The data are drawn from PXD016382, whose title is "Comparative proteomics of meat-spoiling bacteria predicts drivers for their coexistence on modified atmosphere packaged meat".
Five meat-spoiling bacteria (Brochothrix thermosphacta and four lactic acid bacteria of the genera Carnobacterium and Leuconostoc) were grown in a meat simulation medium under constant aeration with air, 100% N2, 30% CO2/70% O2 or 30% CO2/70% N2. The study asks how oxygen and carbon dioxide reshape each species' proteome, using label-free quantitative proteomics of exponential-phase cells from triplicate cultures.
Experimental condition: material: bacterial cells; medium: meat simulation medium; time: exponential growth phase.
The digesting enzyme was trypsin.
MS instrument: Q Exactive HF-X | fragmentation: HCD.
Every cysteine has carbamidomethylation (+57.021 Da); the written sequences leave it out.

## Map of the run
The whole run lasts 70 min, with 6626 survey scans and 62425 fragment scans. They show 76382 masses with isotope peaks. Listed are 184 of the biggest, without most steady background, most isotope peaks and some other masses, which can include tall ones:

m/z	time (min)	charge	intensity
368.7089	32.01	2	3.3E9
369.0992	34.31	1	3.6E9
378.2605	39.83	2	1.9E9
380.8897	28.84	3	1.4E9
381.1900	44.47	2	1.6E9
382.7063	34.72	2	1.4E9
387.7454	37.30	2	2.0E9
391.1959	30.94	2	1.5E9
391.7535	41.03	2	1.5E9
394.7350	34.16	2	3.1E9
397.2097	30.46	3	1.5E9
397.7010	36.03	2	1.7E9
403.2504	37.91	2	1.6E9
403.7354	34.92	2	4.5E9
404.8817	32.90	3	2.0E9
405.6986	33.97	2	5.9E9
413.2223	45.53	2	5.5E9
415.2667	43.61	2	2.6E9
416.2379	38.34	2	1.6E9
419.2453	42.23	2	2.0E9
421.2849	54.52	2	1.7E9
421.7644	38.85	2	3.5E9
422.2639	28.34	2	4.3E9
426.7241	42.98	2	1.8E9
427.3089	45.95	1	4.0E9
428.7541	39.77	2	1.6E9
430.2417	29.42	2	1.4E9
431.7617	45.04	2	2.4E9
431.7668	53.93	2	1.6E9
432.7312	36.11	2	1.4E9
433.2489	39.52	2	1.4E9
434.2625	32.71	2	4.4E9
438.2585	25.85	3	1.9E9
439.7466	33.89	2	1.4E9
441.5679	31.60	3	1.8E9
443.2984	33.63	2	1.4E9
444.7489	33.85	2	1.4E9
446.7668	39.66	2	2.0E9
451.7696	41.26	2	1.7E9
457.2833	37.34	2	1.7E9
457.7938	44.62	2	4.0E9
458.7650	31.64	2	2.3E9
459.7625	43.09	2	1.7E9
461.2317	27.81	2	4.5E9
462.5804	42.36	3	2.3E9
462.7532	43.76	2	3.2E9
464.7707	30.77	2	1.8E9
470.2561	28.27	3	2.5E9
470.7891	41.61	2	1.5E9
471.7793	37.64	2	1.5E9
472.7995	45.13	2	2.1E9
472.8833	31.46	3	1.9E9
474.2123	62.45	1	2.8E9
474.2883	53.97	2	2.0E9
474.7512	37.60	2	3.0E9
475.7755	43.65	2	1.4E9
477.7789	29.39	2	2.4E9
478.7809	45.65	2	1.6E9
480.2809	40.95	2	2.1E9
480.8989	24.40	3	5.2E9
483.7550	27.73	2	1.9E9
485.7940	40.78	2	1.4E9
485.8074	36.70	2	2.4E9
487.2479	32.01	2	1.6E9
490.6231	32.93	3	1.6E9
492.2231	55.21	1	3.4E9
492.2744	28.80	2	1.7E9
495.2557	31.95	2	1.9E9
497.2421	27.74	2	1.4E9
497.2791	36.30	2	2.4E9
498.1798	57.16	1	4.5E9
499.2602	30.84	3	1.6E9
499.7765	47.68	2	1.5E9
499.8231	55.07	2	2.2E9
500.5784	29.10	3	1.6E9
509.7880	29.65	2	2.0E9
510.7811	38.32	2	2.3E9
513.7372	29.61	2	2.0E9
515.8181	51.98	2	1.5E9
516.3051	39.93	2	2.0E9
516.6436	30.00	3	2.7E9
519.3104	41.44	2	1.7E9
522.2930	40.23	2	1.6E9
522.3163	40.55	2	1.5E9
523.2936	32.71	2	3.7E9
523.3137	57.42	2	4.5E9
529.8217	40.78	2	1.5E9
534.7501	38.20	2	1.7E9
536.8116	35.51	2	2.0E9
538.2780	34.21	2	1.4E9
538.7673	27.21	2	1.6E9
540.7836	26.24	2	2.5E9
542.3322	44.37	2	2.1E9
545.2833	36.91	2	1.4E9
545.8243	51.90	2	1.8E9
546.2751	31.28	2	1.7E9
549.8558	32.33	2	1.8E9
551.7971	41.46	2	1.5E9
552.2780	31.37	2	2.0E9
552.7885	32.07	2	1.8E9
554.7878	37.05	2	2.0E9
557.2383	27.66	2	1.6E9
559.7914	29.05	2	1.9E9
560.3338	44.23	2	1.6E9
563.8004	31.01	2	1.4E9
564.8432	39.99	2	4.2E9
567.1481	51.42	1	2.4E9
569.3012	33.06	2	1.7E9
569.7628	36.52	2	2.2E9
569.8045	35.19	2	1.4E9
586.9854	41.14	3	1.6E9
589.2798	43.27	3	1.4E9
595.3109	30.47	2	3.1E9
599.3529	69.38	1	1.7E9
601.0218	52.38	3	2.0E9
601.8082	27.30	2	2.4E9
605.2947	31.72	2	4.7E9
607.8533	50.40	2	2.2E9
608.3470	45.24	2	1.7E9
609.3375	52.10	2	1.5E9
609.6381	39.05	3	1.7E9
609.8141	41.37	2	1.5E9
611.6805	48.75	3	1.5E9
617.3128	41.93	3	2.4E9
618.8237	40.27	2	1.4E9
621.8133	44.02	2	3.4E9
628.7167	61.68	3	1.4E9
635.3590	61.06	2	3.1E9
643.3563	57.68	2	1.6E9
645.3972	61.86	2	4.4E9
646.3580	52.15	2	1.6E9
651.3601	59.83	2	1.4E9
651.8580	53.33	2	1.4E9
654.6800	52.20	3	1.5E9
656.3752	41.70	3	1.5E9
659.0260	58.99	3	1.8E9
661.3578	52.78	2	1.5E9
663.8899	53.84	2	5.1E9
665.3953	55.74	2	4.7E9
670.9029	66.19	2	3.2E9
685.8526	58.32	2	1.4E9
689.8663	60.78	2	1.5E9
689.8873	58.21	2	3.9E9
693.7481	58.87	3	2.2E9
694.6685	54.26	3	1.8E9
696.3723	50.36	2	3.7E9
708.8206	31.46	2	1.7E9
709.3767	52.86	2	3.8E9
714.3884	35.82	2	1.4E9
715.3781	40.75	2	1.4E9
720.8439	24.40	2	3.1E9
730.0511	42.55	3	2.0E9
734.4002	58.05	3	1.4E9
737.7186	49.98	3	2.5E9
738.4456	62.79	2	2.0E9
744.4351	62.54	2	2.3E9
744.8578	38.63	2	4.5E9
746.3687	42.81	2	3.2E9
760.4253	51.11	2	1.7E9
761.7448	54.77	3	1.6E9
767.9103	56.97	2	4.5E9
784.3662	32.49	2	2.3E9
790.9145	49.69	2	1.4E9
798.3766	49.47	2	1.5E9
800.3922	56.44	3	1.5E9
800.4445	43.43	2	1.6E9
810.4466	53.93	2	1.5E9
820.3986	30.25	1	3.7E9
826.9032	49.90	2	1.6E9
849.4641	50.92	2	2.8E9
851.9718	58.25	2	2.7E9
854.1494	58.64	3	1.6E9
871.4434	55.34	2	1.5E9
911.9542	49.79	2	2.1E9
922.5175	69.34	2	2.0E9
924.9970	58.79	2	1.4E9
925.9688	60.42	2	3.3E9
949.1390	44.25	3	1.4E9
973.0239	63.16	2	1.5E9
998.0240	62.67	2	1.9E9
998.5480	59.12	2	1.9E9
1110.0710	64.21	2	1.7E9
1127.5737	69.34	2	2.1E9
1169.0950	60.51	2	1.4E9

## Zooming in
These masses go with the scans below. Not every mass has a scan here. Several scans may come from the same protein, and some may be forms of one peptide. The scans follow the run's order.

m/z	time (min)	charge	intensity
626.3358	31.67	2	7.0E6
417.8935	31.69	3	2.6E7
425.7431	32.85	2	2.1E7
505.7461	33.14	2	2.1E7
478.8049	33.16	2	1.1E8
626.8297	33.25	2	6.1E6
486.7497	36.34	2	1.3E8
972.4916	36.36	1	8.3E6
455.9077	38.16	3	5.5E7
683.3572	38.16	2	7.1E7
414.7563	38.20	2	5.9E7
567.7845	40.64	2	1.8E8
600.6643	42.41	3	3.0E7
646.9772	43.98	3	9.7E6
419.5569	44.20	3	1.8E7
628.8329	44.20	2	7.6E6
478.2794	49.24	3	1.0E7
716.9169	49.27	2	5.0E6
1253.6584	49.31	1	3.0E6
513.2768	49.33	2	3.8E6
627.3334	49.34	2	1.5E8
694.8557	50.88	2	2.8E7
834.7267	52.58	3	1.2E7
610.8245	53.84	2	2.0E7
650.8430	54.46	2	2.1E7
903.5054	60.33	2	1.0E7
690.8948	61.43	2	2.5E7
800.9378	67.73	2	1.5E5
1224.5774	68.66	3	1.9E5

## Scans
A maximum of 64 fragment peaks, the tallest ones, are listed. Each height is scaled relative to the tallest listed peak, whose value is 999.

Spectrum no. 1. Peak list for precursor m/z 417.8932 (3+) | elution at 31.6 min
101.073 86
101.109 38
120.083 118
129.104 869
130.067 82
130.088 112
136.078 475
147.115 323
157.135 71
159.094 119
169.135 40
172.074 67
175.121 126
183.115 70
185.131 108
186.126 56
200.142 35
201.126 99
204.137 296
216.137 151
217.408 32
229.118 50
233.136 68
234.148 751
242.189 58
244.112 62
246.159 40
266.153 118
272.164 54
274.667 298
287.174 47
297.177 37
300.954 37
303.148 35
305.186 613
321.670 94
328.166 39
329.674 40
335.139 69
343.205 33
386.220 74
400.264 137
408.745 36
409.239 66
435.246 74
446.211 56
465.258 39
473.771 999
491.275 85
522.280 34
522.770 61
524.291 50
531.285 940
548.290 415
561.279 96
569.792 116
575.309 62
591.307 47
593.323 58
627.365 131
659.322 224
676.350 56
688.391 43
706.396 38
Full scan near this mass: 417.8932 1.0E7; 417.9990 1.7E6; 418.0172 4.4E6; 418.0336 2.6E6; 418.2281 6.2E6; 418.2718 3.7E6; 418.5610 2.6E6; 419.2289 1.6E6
Match: LKNGYQGWTGK
Estimated confidence: 99%
Protein: Rhodanese-like domain-containing protein (RAK27_06245, A0AAW9JP61)
Fragment matches: 101.07 is immonium Q, 101.11 is immonium K, 129.10 is y1-H2O, 130.09 is y1-NH3, 136.08 is immonium Y, 147.12 is y1, 159.09 is immonium W, 186.13 is y2-H2O, 204.14 is y2, 242.19 is b2, 287.17 is y3-H2O, 305.19 is y3, 329.67 is y6-H2O++, 335.14 is int. NGY, 548.29 is y5, 561.28 is y10-NH3++, 569.79 is y10++, 659.32 is y6-NH3, 676.35 is y6

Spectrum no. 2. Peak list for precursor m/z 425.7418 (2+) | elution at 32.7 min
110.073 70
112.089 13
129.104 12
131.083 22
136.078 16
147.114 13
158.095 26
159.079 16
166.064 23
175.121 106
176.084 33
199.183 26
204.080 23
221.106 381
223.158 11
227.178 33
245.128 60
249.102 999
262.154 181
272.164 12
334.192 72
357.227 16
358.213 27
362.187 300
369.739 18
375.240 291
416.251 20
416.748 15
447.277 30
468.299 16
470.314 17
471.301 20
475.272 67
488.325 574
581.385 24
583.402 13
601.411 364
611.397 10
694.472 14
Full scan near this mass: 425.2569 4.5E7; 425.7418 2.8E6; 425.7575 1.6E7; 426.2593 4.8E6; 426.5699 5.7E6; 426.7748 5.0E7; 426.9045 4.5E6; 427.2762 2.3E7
Match: VQYALEK
Estimated confidence: 60%
Protein: Uncharacterized methyltransferase RAK27_14270 (RAK27_14270, A0AAW9KCI7), if the peptide is right
Fragment matches: 136.08 is immonium Y, 147.11 is y1

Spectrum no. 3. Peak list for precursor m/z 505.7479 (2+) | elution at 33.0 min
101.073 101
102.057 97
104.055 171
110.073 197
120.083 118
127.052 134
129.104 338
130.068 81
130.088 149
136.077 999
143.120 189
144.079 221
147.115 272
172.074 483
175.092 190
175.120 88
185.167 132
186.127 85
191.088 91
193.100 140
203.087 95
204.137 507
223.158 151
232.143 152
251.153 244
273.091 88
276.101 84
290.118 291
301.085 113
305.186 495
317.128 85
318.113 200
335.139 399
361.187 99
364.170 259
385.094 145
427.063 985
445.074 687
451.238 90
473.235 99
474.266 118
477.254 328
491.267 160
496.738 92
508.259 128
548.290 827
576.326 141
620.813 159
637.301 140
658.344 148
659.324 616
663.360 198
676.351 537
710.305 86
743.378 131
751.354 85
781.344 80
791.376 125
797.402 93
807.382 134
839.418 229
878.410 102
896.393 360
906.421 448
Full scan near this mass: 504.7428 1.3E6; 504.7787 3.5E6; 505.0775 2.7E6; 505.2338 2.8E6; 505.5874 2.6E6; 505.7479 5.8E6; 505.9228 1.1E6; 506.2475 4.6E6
Against scan 1, the neutral mass is about 241.18 Da lighter. Shared peaks include scan 1's y1, y2, y3, y5 and y6.
Match: NGYQGWTGK
Estimated confidence: 90%
Protein: Rhodanese-like domain-containing protein (RAK27_06245, A0AAW9JP61)
Fragment matches: 101.07 is immonium Q, 129.10 is y1-H2O, 130.09 is y1-NH3, 136.08 is immonium Y, 144.08 is a2, 147.12 is y1, 172.07 is b2, 186.13 is y2-H2O, 204.14 is y2, 305.19 is y3, 317.13 is b3-H2O, 318.11 is b3-NH3, 335.14 is b3, 491.27 is y4, 496.74 is precursor-H2O++, 548.29 is y5, 658.34 is y6-H2O, 659.32 is y6-NH3, 676.35 is y6, 839.42 is y7
Probable co-eluting peptide: HLAEGENTSVLCGK [z=3] - 251.15 is b2, 364.17 is y3, 451.24 is b4, 477.25 is y4, 508.26 is b5, 576.33 is y5, 637.30 is b6, 663.36 is y6

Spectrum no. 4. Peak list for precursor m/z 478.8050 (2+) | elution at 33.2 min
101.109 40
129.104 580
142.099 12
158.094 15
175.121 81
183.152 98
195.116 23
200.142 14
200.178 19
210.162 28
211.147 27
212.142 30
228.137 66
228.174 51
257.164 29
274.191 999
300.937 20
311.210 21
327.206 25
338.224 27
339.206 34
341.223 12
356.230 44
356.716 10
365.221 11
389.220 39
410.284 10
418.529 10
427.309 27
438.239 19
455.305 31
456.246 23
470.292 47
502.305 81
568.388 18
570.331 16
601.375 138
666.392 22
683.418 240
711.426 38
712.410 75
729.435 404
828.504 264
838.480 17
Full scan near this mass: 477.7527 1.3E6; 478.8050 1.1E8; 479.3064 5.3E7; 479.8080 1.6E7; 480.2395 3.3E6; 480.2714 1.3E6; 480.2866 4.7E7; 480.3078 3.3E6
Match: KVQVIDVR
Estimated confidence: 99%
Protein: Rhodanese-like domain-containing protein (RAK27_06245, A0AAW9JP61)
Fragment matches: 101.11 is a1, 158.09 is y1-NH3, 175.12 is y1, 200.14 is int. VQ-CO, 200.18 is a2, 210.16 is b2-H2O, 211.15 is b2-NH3, 228.14 is int. VQ, 228.17 is b2, 257.16 is y2-NH3, 274.19 is y2, 327.21 is int. VQV, 338.22 is b3-H2O, 339.21 is b3-NH3, 341.22 is int. QVI, 356.23 is b3, 365.22 is y6++, 389.22 is y3, 427.31 is a4, 455.31 is b4, 470.29 is precursor-NH3++, 502.31 is y4, 568.39 is b5, 601.38 is y5, 666.39 is b6-NH3, 683.42 is b6, 711.43 is y6-H2O, 712.41 is y6-NH3, 729.44 is y6, 828.50 is y7

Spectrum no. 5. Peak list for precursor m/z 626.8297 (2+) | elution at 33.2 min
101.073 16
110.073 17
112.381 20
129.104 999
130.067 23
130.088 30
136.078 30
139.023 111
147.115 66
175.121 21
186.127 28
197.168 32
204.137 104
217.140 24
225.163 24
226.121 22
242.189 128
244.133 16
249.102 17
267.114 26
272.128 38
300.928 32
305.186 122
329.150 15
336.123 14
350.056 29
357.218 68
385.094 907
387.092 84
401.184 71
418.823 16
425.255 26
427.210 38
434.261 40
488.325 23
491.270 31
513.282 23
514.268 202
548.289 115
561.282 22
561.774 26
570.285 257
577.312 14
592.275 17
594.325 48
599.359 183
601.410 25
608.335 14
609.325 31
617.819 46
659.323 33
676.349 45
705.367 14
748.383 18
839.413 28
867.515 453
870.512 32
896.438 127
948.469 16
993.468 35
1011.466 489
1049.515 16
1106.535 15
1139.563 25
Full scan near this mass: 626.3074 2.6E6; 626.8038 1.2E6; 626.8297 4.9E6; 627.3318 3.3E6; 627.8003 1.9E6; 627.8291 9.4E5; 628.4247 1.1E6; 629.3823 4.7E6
Against scan 1, this peptide measures about 0.99 Da heavier. The peaks in common include that scan's b2, y1, y2, y3, y5 and y6. Shifted by that mass, divided by the ion's charge: scan 1's y10++ to 570.29.
Match: LKN[Deamidated]GYQGWTGK
Estimated confidence: 99%
Protein: Rhodanese-like domain-containing protein (RAK27_06245, A0AAW9JP61)
Fragment matches: 101.07 is immonium Q, 129.10 is y1-H2O, 130.09 is y1-NH3, 136.08 is immonium Y, 147.12 is y1, 186.13 is y2-H2O, 204.14 is y2, 225.16 is b2-NH3, 242.19 is b2, 305.19 is y3, 336.12 is int. N[Deamidated]GY, 357.22 is b3, 491.27 is y4, 548.29 is y5, 561.28 is y10-H2O++, 561.77 is y10-NH3++, 570.29 is y10++, 617.82 is precursor-H2O++, 659.32 is y6-NH3, 676.35 is y6, 705.37 is b6, 839.41 is y7, 896.44 is y8, 948.47 is b8, 1011.47 is y9, 1049.52 is b9, 1106.54 is b10, 1139.56 is y10

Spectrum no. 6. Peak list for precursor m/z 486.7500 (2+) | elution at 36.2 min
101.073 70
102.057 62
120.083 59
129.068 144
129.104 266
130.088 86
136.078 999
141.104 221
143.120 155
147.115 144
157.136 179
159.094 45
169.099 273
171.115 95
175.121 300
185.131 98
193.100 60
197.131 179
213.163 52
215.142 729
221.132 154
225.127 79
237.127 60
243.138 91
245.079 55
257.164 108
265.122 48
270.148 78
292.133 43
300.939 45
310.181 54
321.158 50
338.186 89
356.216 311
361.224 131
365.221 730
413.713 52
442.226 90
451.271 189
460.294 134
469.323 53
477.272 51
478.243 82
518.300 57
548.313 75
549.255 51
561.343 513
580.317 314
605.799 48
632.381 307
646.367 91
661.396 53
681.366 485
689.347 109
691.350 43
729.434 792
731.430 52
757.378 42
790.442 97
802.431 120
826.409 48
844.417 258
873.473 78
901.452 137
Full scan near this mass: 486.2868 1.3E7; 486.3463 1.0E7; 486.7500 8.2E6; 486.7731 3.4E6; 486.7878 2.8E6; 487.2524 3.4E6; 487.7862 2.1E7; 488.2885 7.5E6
Match: AGYTEIYR
Estimated confidence: 99%
Protein: Rhodanese-like domain-containing protein (RAK27_06245, A0AAW9JP61)
Fragment matches: 101.07 is a2, 102.06 is immonium E, 129.07 is b2, 136.08 is immonium Y, 175.12 is y1, 292.13 is b3, 321.16 is y2-NH3, 338.19 is y2, 413.71 is y6-H2O++, 442.23 is y7-H2O++, 451.27 is y3, 580.32 is y4, 681.37 is y5, 901.45 is y7
Probable co-eluting peptide: EIPATVVSR [z=2] - 243.14 is b2, 361.22 is y3, 460.29 is y4, 561.34 is y5, 632.38 is y6, 729.43 is y7

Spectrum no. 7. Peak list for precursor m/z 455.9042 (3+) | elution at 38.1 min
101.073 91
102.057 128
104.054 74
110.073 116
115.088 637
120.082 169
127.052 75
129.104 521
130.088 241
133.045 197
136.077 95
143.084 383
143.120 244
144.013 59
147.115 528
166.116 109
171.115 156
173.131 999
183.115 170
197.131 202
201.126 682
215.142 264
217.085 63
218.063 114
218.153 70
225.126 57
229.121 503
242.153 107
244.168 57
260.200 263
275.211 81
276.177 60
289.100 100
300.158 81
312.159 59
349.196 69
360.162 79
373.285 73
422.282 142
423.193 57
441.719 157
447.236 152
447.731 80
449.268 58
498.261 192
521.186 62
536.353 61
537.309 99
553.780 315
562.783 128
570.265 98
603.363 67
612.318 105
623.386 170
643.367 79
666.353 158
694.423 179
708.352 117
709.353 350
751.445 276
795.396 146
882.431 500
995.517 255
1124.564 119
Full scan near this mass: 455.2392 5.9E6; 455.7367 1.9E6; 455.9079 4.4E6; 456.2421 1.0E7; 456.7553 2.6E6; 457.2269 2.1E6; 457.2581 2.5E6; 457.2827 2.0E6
Match: AAVELSEEDFKK
Estimated confidence: 90%
Protein: Rhodanese-like domain-containing protein (RAK27_06245, A0AAW9JP61)
Fragment matches: 102.06 is immonium E, 115.09 is a2, 120.08 is immonium F, 129.10 is y1-H2O, 130.09 is y1-NH3, 143.08 is b2, 147.12 is y1, 242.15 is b3, 275.21 is y2, 300.16 is int. AVE, 422.28 is y3, 441.72 is y7++, 498.26 is y8++, 537.31 is y4, 553.78 is y9-H2O++, 562.78 is y9++, 612.32 is y10++, 666.35 is y5, 795.40 is y6, 882.43 is y7, 995.52 is y8, 1124.56 is y9

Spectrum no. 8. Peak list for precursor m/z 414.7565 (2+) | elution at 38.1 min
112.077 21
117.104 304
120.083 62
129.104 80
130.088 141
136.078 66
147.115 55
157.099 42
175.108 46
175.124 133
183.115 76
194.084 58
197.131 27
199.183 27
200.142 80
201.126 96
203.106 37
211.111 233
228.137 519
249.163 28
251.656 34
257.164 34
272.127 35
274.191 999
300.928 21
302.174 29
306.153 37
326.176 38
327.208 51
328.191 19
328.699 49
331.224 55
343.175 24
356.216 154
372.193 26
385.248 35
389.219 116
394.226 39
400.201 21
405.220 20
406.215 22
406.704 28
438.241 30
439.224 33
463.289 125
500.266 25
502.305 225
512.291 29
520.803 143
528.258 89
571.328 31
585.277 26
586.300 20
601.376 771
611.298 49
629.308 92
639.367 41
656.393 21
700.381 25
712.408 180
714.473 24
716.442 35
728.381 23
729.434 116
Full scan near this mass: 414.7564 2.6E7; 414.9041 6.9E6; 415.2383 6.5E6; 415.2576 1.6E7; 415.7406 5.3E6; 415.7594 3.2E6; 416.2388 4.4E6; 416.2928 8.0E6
Relative to scan 4, this peptide measures about 128.10 Da lighter. The peaks in common include scan 4's y1, y2, y3, y4, y5 and y6. Shifted by that mass: that scan's b3 to 228.14 (b2 here), b4 to 327.21 (b3 here).
Match: VQVIDVR
Estimated confidence: 99%
Protein: Rhodanese-like domain-containing protein (RAK27_06245, A0AAW9JP61)
Fragment matches: 175.12 is y1, 200.14 is a2, 211.11 is b2-NH3, 228.14 is b2, 251.66 is y4++, 257.16 is y2-NH3, 274.19 is y2, 327.21 is b3, 328.19 is int. VID, 356.22 is y6-H2O++, 372.19 is y3-NH3, 389.22 is y3, 502.31 is y4, 601.38 is y5, 712.41 is y6-NH3, 729.43 is y6

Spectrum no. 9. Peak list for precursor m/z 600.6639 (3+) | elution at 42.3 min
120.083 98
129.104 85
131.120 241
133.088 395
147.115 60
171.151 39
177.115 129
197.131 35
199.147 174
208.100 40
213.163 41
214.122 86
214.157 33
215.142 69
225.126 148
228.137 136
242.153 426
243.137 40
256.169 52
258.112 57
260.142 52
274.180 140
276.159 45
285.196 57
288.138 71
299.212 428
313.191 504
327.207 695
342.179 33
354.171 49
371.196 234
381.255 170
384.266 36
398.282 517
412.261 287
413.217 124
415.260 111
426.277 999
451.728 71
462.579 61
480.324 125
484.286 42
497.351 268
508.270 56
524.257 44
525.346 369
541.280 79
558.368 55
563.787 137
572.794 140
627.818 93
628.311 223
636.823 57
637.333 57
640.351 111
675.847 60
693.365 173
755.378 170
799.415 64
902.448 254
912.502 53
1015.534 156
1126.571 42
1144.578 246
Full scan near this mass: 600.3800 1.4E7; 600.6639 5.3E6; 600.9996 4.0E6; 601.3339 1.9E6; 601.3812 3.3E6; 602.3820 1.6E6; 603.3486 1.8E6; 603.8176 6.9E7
Match: none found

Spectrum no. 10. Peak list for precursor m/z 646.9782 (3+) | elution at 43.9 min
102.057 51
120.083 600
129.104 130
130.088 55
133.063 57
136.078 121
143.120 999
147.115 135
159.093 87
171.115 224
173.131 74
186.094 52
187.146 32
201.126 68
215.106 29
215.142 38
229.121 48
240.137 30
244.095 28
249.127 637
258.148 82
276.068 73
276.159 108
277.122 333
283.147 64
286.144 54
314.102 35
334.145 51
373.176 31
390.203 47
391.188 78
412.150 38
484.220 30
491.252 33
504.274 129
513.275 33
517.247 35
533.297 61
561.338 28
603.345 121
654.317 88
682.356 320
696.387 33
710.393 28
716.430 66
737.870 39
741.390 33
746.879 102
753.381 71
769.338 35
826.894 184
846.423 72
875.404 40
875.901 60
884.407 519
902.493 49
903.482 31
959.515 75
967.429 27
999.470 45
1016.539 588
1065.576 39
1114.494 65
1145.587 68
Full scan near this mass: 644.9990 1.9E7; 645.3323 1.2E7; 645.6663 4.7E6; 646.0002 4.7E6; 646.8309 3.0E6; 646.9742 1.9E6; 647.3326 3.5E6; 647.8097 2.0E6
Match: GIDCEPIRIDDYTNEK with an M+1 precursor
Estimated confidence: 99%
Protein: VOC family protein (RAK27_00425, A0AAW9K155)
Fragment matches: 102.06 is immonium E, 129.10 is y1-H2O, 130.09 is y1-NH3, 136.08 is immonium Y, 143.12 is a2, 147.12 is y1, 171.12 is b2, 201.13 is int. ID-CO, 229.12 is int. ID, 244.10 is int. NE, 258.15 is a3, 276.07 is int. DC, 276.16 is y2, 286.14 is b3, 373.18 is y3-NH3, 390.20 is y3, 491.25 is y4, 654.32 is y5, 682.36 is y11++, 710.39 is int. PIRIDD, 737.87 is y12-H2O++, 746.88 is y12++, 826.89 is y13++, 875.40 is y14-H2O++, 875.90 is y14-NH3++, 884.41 is y14++

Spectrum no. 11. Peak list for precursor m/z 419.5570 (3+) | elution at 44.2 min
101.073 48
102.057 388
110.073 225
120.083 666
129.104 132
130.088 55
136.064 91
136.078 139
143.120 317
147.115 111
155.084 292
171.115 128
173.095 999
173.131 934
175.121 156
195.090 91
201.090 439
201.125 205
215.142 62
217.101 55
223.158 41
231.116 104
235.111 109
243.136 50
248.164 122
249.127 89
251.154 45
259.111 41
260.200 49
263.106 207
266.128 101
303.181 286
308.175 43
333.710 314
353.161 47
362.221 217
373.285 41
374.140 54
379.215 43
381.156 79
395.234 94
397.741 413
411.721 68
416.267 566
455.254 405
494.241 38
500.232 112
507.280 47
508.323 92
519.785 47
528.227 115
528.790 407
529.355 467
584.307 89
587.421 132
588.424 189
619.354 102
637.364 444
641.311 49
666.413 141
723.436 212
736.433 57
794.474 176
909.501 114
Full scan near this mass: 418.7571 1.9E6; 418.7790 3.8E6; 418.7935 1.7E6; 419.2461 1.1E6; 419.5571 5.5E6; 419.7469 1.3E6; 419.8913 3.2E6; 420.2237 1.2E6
Match: AEFDAGHILGAR
Estimated confidence: 99%
Protein: Rhodanese-like domain-containing protein (RAK27_06245, A0AAW9JP61)
Fragment matches: 102.06 is immonium E, 110.07 is immonium H, 120.08 is immonium F, 143.12 is int. LG-CO, 171.12 is int. LG, 173.10 is a2, 175.12 is y1, 195.09 is int. GH, 201.09 is b2, 223.16 is int. HI-CO, 235.11 is int. FD-CO, 251.15 is int. HI, 263.11 is int. FD, 266.13 is int. AGH, 303.18 is y3, 308.18 is int. GHI, 333.71 is y6++, 362.22 is y7++, 379.22 is int. AGHI, 381.16 is int. DAGH, 397.74 is y8++, 416.27 is y4, 455.25 is y9++, 519.79 is y10-H2O++, 528.79 is y10++, 529.36 is y5, 584.31 is y11-H2O++, 666.41 is y6, 723.44 is y7, 794.47 is y8, 909.50 is y9

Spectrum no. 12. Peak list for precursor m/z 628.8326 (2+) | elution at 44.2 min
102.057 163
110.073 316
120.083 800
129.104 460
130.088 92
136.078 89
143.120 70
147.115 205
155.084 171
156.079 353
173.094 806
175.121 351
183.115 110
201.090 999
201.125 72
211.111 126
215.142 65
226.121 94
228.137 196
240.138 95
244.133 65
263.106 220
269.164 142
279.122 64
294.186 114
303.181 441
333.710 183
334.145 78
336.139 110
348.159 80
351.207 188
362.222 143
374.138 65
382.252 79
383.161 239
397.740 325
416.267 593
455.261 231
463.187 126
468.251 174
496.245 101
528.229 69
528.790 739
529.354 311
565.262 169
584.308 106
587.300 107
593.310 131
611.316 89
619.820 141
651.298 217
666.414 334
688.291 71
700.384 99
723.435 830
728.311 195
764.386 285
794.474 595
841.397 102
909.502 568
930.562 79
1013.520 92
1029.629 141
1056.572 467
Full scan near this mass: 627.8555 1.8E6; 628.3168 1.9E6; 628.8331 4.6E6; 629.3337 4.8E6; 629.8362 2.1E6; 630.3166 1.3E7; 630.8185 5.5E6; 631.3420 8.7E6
Same neutral mass as scan 11, at another charge and at about the same time. Shared peaks include scan 11's y6, y6++, y7, y7++, y8, y8++, y9 and y10++.
Match: AEFDAGHILGAR
Estimated confidence: 99%
Protein: Rhodanese-like domain-containing protein (RAK27_06245, A0AAW9JP61)
Fragment matches: 102.06 is immonium E, 110.07 is immonium H, 120.08 is immonium F, 173.09 is a2, 175.12 is y1, 201.09 is b2, 263.11 is int. FD, 303.18 is y3, 333.71 is y6++, 334.15 is int. FDA, 348.16 is b3, 362.22 is y7++, 397.74 is y8++, 416.27 is y4, 463.19 is b4, 528.79 is y10++, 529.35 is y5, 584.31 is y11-H2O++, 593.31 is y11++, 619.82 is precursor-H2O++, 666.41 is y6, 723.44 is y7, 728.31 is b7, 794.47 is y8, 841.40 is b8, 909.50 is y9, 1056.57 is y10

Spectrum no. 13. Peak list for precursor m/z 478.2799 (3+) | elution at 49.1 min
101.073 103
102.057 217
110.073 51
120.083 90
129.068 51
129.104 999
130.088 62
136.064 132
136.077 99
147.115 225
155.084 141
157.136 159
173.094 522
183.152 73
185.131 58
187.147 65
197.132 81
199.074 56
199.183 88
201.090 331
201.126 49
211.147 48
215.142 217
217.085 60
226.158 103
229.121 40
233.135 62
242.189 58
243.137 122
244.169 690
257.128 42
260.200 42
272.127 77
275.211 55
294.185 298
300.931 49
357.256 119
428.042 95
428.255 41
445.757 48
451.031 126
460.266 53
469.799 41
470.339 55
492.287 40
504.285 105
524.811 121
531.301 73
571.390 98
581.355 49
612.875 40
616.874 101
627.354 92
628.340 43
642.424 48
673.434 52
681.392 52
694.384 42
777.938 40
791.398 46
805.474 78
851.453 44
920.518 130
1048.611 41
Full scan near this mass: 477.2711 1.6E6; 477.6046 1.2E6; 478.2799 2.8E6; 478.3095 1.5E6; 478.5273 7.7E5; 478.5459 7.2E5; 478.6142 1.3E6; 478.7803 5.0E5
Match: AEALKDYATLLPK
Estimated confidence: 99%
Protein: Uncharacterized methyltransferase RAK27_14270 (RAK27_14270, A0AAW9KCI7)
Fragment matches: 102.06 is immonium E, 129.10 is y1-H2O, 130.09 is y1-NH3, 136.08 is immonium Y, 147.12 is y1, 173.09 is a2, 201.09 is b2, 226.16 is y2-H2O, 244.17 is y2, 272.13 is b3, 357.26 is y3, 428.26 is int. ALKD, 470.34 is y4, 524.81 is y9++, 571.39 is y5, 581.36 is y10++, 616.87 is y11++, 628.34 is b6, 642.42 is y6, 681.39 is y12++, 791.40 is b7, 920.52 is y8, 1048.61 is y9

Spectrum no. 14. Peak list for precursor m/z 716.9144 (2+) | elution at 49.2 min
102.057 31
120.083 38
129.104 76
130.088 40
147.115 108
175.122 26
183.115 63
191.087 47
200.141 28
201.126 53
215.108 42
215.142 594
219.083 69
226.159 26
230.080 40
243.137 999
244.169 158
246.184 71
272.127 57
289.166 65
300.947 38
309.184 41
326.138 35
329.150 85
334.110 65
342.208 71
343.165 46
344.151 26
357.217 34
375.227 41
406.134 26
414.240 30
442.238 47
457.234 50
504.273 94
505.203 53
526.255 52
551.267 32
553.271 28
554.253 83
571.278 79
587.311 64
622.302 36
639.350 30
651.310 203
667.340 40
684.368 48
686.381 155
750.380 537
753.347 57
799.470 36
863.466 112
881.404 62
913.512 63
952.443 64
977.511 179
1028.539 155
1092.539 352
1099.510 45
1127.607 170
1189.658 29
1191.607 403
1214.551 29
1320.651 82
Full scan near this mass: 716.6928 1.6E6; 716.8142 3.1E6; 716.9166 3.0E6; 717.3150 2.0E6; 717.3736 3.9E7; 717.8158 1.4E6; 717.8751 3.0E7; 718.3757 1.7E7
Same neutral mass as scan 13, at another charge and at about the same time. Shared peaks include scan 13's b3, y1 and y2.
Match: AEALKDYATLLPK
Estimated confidence: 85%
Protein: Uncharacterized methyltransferase RAK27_14270 (RAK27_14270, A0AAW9KCI7)
Fragment matches: 130.09 is y1-NH3, 147.12 is y1, 244.17 is y2, 272.13 is b3, 1189.66 is b11

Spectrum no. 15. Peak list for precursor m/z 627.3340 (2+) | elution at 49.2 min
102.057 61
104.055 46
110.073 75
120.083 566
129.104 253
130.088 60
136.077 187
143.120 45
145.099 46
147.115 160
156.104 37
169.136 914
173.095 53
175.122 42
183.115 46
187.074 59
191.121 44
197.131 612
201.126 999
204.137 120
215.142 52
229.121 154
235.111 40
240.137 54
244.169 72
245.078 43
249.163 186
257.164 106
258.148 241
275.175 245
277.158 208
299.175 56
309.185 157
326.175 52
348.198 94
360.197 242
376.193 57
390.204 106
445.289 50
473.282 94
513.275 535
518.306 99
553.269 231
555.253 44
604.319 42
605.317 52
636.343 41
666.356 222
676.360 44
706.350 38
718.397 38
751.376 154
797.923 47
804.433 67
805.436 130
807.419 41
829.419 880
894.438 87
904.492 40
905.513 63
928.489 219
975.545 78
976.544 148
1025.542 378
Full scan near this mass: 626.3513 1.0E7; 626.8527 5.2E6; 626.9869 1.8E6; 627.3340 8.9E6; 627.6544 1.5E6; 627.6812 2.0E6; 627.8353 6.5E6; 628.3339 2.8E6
Match: DIPVYLYDQK
Estimated confidence: 99%
Protein: Rhodanese-like domain-containing protein (RAK27_06245, A0AAW9JP61)
Fragment matches: 129.10 is y1-H2O, 130.09 is y1-NH3, 136.08 is immonium Y, 147.12 is y1, 169.14 is int. PV-CO, 197.13 is int. PV, 201.13 is a2, 229.12 is b2, 249.16 is int. YL-CO, 257.16 is y2-H2O, 258.15 is y2-NH3, 275.18 is y2, 277.16 is int. YL, 326.18 is b3, 360.20 is int. PVY, 390.20 is y3, 473.28 is int. IPVY, 513.28 is y8++, 553.27 is y4, 555.25 is int. YLYD, 636.34 is int. PVYLY, 666.36 is y5, 751.38 is int. PVYLYD, 829.42 is y6, 928.49 is y7, 1025.54 is y8

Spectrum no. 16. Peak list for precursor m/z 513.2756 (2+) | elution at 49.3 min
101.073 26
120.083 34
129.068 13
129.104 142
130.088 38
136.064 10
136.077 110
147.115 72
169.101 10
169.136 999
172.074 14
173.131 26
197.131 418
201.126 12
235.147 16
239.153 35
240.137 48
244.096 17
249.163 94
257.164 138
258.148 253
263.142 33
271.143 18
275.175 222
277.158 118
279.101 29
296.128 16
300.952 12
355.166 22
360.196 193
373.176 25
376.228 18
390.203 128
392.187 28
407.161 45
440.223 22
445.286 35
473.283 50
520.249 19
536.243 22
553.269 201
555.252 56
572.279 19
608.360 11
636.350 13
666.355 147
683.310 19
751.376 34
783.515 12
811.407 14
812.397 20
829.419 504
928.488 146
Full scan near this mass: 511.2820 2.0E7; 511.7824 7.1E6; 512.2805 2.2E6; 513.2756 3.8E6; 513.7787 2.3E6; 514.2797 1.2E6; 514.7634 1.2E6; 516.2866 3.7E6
Relative to scan 15, this peptide measures about 228.12 Da lighter. The two peak together, so the shorter may have broken off the longer in the ion source. Recurring here: that scan's y1, y2, y3, y4, y5, y6 and y7.
Match: PVYLYDQK
Estimated confidence: 99%
Protein: Rhodanese-like domain-containing protein (RAK27_06245, A0AAW9JP61)
Fragment matches: 101.07 is immonium Q, 129.10 is y1-H2O, 130.09 is y1-NH3, 136.08 is immonium Y, 147.12 is y1, 169.14 is a2, 197.13 is b2, 235.15 is int. VY-CO, 244.10 is int. DQ, 249.16 is int. YL-CO, 257.16 is y2-H2O, 258.15 is y2-NH3, 263.14 is int. VY, 275.18 is y2, 277.16 is int. YL, 279.10 is int. YD, 360.20 is b3, 373.18 is y3-NH3, 376.23 is int. VYL, 390.20 is y3, 392.19 is int. LYD, 407.16 is int. YDQ, 440.22 is int. YLY, 445.29 is a4, 473.28 is b4, 520.25 is int. LYDQ, 536.24 is y4-NH3, 553.27 is y4, 555.25 is int. YLYD, 636.35 is b5, 666.36 is y5, 751.38 is b6, 811.41 is y6-H2O, 812.40 is y6-NH3, 829.42 is y6, 928.49 is y7

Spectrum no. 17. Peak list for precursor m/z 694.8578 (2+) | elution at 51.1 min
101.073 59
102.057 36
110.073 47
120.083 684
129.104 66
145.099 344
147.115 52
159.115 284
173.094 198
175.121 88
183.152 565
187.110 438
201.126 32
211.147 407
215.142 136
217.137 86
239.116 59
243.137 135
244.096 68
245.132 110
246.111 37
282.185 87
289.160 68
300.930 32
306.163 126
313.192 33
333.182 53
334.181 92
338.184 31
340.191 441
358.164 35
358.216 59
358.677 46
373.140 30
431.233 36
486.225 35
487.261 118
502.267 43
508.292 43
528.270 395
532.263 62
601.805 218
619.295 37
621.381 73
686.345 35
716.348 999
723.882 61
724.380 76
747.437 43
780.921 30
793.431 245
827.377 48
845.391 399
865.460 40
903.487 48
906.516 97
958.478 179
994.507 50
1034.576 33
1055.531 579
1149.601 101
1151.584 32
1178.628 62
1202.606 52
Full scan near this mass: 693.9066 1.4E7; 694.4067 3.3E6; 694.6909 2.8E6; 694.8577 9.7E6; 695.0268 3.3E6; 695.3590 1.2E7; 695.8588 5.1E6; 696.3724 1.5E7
Match: SVFPIEPSPEMR
Estimated confidence: 99%
Protein: Uncharacterized methyltransferase RAK27_14270 (RAK27_14270, A0AAW9KCI7)
Fragment matches: 102.06 is immonium E, 120.08 is immonium F, 159.12 is a2, 175.12 is y1, 183.15 is int. PI-CO, 187.11 is b2, 211.15 is int. PI, 215.14 is int. IE-CO, 217.14 is int. FP-CO, 243.14 is int. IE, 245.13 is int. FP, 306.16 is y2, 334.18 is b3, 340.19 is int. PIE, 358.22 is int. FPI, 358.68 is y6++, 431.23 is b4, 487.26 is int. FPIE, 528.27 is y9++, 532.26 is y4, 601.81 is y10++, 619.30 is y5, 686.35 is precursor-NH3++, 716.35 is y6, 827.38 is y7-H2O, 845.39 is y7, 958.48 is y8, 1055.53 is y9, 1202.61 is y10

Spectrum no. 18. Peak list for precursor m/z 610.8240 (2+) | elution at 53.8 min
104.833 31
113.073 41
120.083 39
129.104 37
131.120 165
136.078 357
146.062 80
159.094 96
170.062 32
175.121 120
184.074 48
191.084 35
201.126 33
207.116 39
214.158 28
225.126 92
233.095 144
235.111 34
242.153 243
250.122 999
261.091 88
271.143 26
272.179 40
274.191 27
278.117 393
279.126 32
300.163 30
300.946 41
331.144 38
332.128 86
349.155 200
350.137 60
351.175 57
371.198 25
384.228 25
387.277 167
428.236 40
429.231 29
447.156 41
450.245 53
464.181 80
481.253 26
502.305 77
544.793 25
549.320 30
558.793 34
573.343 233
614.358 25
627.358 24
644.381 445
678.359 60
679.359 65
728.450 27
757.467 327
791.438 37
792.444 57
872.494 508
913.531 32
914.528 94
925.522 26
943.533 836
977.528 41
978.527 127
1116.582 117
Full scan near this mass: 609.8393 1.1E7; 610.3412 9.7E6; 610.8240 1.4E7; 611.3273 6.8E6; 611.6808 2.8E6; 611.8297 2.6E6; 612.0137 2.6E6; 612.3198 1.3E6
Match: NYADLAADLVR
Estimated confidence: 99%
Protein: Uncharacterized methyltransferase RAK27_14270 (RAK27_14270, A0AAW9KCI7)
Fragment matches: 136.08 is immonium Y, 175.12 is y1, 207.12 is int. YA-CO, 235.11 is int. YA, 250.12 is a2, 261.09 is b2-NH3, 274.19 is y2, 278.12 is b2, 331.14 is b3-H2O, 332.13 is b3-NH3, 349.16 is b3, 350.14 is int. YAD, 371.20 is int. ADLA, 387.28 is y3, 428.24 is y8-NH3++, 447.16 is b4-NH3, 464.18 is b4, 502.31 is y4, 544.79 is y10-H2O++, 573.34 is y5, 627.36 is y6-NH3, 644.38 is y6, 757.47 is y7, 872.49 is y8, 925.52 is y9-H2O, 943.53 is y9
Probable co-eluting peptide: LQWIEVVM[Oxidation]GK [z=2] - 242.15 is b2, 351.18 is y3, 450.25 is y4, 678.36 is y6, 791.44 is y7, 977.53 is y8

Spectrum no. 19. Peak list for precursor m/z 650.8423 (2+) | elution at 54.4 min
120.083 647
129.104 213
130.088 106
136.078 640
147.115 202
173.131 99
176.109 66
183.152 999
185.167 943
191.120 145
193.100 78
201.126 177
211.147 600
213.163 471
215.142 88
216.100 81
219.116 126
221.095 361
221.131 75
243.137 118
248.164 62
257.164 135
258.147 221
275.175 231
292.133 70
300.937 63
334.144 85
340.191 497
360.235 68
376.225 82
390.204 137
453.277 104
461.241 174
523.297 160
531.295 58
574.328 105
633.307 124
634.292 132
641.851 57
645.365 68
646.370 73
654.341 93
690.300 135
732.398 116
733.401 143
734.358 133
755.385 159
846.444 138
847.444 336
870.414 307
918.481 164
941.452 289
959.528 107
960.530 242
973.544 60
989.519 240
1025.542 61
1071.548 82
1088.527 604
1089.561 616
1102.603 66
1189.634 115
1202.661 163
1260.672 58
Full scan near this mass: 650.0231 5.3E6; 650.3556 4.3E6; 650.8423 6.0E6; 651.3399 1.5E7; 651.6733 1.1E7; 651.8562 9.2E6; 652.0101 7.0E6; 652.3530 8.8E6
Match: LVFADTMFQTK
Estimated confidence: 99%
Protein: Uncharacterized methyltransferase RAK27_14270 (RAK27_14270, A0AAW9KCI7)
Fragment matches: 120.08 is immonium F, 129.10 is y1-H2O, 130.09 is y1-NH3, 147.12 is y1, 185.17 is a2, 213.16 is b2, 248.16 is y2, 334.14 is int. FAD, 360.24 is b3, 376.23 is y3, 523.30 is y4, 654.34 is y5, 755.39 is y6, 870.41 is y7, 941.45 is y8, 1088.53 is y9
Probable co-eluting peptide: YGASLEAASIAALTHDYAK [z=3] - 221.10 is b2, 292.13 is b3, 633.31 is y5, 734.36 is y6, 847.44 is y7, 918.48 is y8, 989.52 is y9, 1102.60 is y10, 1189.63 is y11, 1260.67 is y12

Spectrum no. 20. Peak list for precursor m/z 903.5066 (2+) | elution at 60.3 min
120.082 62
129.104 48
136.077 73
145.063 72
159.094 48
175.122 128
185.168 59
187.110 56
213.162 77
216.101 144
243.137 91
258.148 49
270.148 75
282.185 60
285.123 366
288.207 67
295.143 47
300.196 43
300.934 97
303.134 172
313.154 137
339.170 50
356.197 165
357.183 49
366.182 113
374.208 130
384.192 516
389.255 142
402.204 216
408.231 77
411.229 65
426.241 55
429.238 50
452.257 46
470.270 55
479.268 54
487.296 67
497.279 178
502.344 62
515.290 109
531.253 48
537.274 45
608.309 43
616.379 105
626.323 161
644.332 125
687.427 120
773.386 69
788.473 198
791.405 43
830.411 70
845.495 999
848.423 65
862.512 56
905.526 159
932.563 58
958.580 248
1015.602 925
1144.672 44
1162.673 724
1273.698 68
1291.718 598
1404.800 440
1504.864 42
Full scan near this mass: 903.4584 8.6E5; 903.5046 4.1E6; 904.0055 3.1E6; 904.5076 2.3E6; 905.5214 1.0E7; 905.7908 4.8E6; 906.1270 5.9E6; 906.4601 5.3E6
Match: SGASVLEFGIGTANLTLR
Estimated confidence: 99%
Protein: Uncharacterized methyltransferase RAK27_14270 (RAK27_14270, A0AAW9KCI7)
Fragment matches: 120.08 is immonium F, 145.06 is b2, 175.12 is y1, 185.17 is int. VL-CO, 187.11 is int. SV, 213.16 is int. VL, 216.10 is b3, 243.14 is int. LE, 258.15 is int. ASV, 282.19 is int. SVL-H2O, 285.12 is b4-H2O, 288.21 is y2, 300.20 is int. SVL, 303.13 is b4, 374.21 is a5, 384.19 is b5-H2O, 389.26 is y3, 402.20 is b5, 429.24 is int. SVLE, 487.30 is a6, 497.28 is b6-H2O, 502.34 is y4, 515.29 is b6, 626.32 is b7-H2O, 644.33 is b7, 687.43 is y6, 773.39 is b8-H2O, 788.47 is y7, 791.41 is b8, 830.41 is b9-H2O, 845.50 is y8, 848.42 is b9, 958.58 is y9, 1015.60 is y10, 1144.67 is y11-H2O, 1162.67 is y11, 1273.70 is y12-H2O, 1291.72 is y12, 1404.80 is y13

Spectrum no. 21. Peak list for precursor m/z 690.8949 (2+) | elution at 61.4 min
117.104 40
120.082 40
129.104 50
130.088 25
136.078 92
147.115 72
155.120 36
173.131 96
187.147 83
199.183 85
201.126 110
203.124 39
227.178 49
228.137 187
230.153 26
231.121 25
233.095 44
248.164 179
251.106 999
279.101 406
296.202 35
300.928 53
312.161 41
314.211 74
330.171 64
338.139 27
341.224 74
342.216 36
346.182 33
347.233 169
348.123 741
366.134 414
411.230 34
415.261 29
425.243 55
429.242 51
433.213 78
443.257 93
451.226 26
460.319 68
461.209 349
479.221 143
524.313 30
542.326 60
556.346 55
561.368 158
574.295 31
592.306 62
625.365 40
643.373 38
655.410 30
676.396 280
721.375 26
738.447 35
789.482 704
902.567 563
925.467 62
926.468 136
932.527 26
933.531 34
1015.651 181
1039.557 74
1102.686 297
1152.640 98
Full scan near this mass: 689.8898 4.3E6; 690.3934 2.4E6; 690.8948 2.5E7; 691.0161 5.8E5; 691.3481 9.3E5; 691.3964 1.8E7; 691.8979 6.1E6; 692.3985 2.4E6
Match: DYSLILDTIVTK
Estimated confidence: 99%
Protein: Uncharacterized methyltransferase RAK27_14270 (RAK27_14270, A0AAW9KCI7)
Fragment matches: 129.10 is y1-H2O, 130.09 is y1-NH3, 136.08 is immonium Y, 147.12 is y1, 173.13 is int. SL-CO, 199.18 is int. LI-CO, 201.13 is int. SL, 227.18 is int. LI, 230.15 is y2-H2O, 248.16 is y2, 251.11 is a2, 279.10 is b2, 296.20 is int. SLI-H2O, 312.16 is int. LDT-H2O, 314.21 is int. SLI, 330.17 is int. LDT, 338.14 is a3, 347.23 is y3, 348.12 is b3-H2O, 366.13 is b3, 415.26 is int. TIVT, 429.24 is int. DTIV, 443.26 is int. ILDT, 451.23 is a4, 460.32 is y4, 461.21 is b4-H2O, 479.22 is b4, 561.37 is y5, 574.30 is b5-H2O, 592.31 is b5, 676.40 is y6, 789.48 is y7, 902.57 is y8, 1015.65 is y9, 1102.69 is y10

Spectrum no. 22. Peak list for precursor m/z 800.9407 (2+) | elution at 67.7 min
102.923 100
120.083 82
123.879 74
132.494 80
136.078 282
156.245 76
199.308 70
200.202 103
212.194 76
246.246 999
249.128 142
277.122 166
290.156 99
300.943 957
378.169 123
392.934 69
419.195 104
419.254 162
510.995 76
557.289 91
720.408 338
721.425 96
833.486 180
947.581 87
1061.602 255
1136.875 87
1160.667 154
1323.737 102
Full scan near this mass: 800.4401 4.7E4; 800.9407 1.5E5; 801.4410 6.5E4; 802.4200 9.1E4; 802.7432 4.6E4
Match: EFYVDLLGFEVIR with an M+1 precursor
Estimated confidence: 90%
Protein: VOC family protein (RAK27_00425, A0AAW9K155)
Fragment matches: 120.08 is immonium F, 136.08 is immonium Y, 249.13 is a2, 277.12 is b2, 378.17 is int. YVD, 720.41 is y6, 833.49 is y7, 1061.60 is y9, 1160.67 is y10, 1323.74 is y11

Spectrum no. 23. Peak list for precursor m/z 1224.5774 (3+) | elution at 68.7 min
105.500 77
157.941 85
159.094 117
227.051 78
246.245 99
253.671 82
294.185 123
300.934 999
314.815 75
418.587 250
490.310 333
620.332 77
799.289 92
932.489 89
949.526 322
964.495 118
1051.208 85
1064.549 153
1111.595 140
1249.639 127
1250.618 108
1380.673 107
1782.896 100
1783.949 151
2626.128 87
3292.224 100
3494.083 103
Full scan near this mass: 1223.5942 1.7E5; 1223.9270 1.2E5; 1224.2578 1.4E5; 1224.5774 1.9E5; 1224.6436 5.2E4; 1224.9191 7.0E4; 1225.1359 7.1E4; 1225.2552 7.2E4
Match: GREFLDVFSEWAN[Deamidated]DYDTFVEGQDPAYQPVFK with an M+1 precursor
Estimated confidence: 45%
Next best: GREFLDVFSEWANDYDTFVEGQDPAYQPVFK with an M+2 precursor 10%
The 1 Da shift has two readings: isotope or deamidation.
Protein: Uncharacterized methyltransferase RAK27_14270 (RAK27_14270, A0AAW9KCI7), if the peptide is right
Fragment matches (best match): 159.09 is immonium W, 294.19 is y2, 490.31 is y4, 932.49 is y8-NH3, 949.53 is y8, 964.50 is b8, 1064.55 is y9, 1249.64 is y11

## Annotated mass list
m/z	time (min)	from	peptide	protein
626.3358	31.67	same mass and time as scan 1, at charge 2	LKNGYQGWTGK	Rhodanese-like domain-containing protein (A0AAW9JP61)
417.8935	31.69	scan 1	LKNGYQGWTGK	Rhodanese-like domain-containing protein (A0AAW9JP61)
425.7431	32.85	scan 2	VQYALEK (uncertain)	Uncharacterized methyltransferase RAK27_14270 (A0AAW9KCI7), if the peptide is right
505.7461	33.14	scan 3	NGYQGWTGK	Rhodanese-like domain-containing protein (A0AAW9JP61)
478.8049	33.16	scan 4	KVQVIDVR	Rhodanese-like domain-containing protein (A0AAW9JP61)
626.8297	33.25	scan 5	LKN[Deamidated]GYQGWTGK	Rhodanese-like domain-containing protein (A0AAW9JP61)
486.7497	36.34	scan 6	AGYTEIYR	Rhodanese-like domain-containing protein (A0AAW9JP61)
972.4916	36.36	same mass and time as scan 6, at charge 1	AGYTEIYR	Rhodanese-like domain-containing protein (A0AAW9JP61)
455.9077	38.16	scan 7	AAVELSEEDFKK	Rhodanese-like domain-containing protein (A0AAW9JP61)
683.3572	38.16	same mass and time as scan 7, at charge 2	AAVELSEEDFKK	Rhodanese-like domain-containing protein (A0AAW9JP61)
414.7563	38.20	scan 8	VQVIDVR	Rhodanese-like domain-containing protein (A0AAW9JP61)
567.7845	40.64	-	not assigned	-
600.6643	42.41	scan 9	not assigned	-
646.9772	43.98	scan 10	GIDCEPIRIDDYTNEK with an M+1 precursor	VOC family protein (A0AAW9K155)
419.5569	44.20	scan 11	AEFDAGHILGAR	Rhodanese-like domain-containing protein (A0AAW9JP61)
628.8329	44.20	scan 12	AEFDAGHILGAR	Rhodanese-like domain-containing protein (A0AAW9JP61)
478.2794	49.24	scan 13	AEALKDYATLLPK	Uncharacterized methyltransferase RAK27_14270 (A0AAW9KCI7)
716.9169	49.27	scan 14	AEALKDYATLLPK	Uncharacterized methyltransferase RAK27_14270 (A0AAW9KCI7)
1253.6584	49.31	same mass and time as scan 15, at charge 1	DIPVYLYDQK	Rhodanese-like domain-containing protein (A0AAW9JP61)
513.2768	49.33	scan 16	PVYLYDQK	Rhodanese-like domain-containing protein (A0AAW9JP61)
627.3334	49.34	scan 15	DIPVYLYDQK	Rhodanese-like domain-containing protein (A0AAW9JP61)
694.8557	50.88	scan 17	SVFPIEPSPEMR	Uncharacterized methyltransferase RAK27_14270 (A0AAW9KCI7)
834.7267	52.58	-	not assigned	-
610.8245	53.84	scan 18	NYADLAADLVR	Uncharacterized methyltransferase RAK27_14270 (A0AAW9KCI7)
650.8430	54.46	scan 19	LVFADTMFQTK	Uncharacterized methyltransferase RAK27_14270 (A0AAW9KCI7)
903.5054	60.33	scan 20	SGASVLEFGIGTANLTLR	Uncharacterized methyltransferase RAK27_14270 (A0AAW9KCI7)
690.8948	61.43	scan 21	DYSLILDTIVTK	Uncharacterized methyltransferase RAK27_14270 (A0AAW9KCI7)
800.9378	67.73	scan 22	EFYVDLLGFEVIR with an M+1 precursor	VOC family protein (A0AAW9K155)
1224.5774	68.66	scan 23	GREFLDVFSEWAN[Deamidated]DYDTFVEGQDPAYQPVFK with an M+1 precursor (only a guess)	Uncharacterized methyltransferase RAK27_14270 (A0AAW9KCI7), if the peptide is right

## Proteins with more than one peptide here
- Scans 1, 3, 4, 5, 6, 7, 8, 11, 12, 15 and 16: 9 peptides of Rhodanese-like domain-containing protein (RAK27_06245, A0AAW9JP61). These scans cover residues 34-45, 49-56, 59-70, 87-96 and 110-128 of its 133 residues.
- Scans 10 and 22: 2 peptides of VOC family protein (RAK27_00425, A0AAW9K155). These scans cover residues 21-33 and 95-110 of its 126 residues.
- Scans 13, 14, 17, 18, 19, 20 and 21: 6 peptides of Uncharacterized methyltransferase RAK27_14270 (RAK27_14270, A0AAW9KCI7). These scans cover residues 33-62, 69-80, 126-138, 142-152 and 166-176 of its 213 residues. Scans 2 and 23 may belong here too.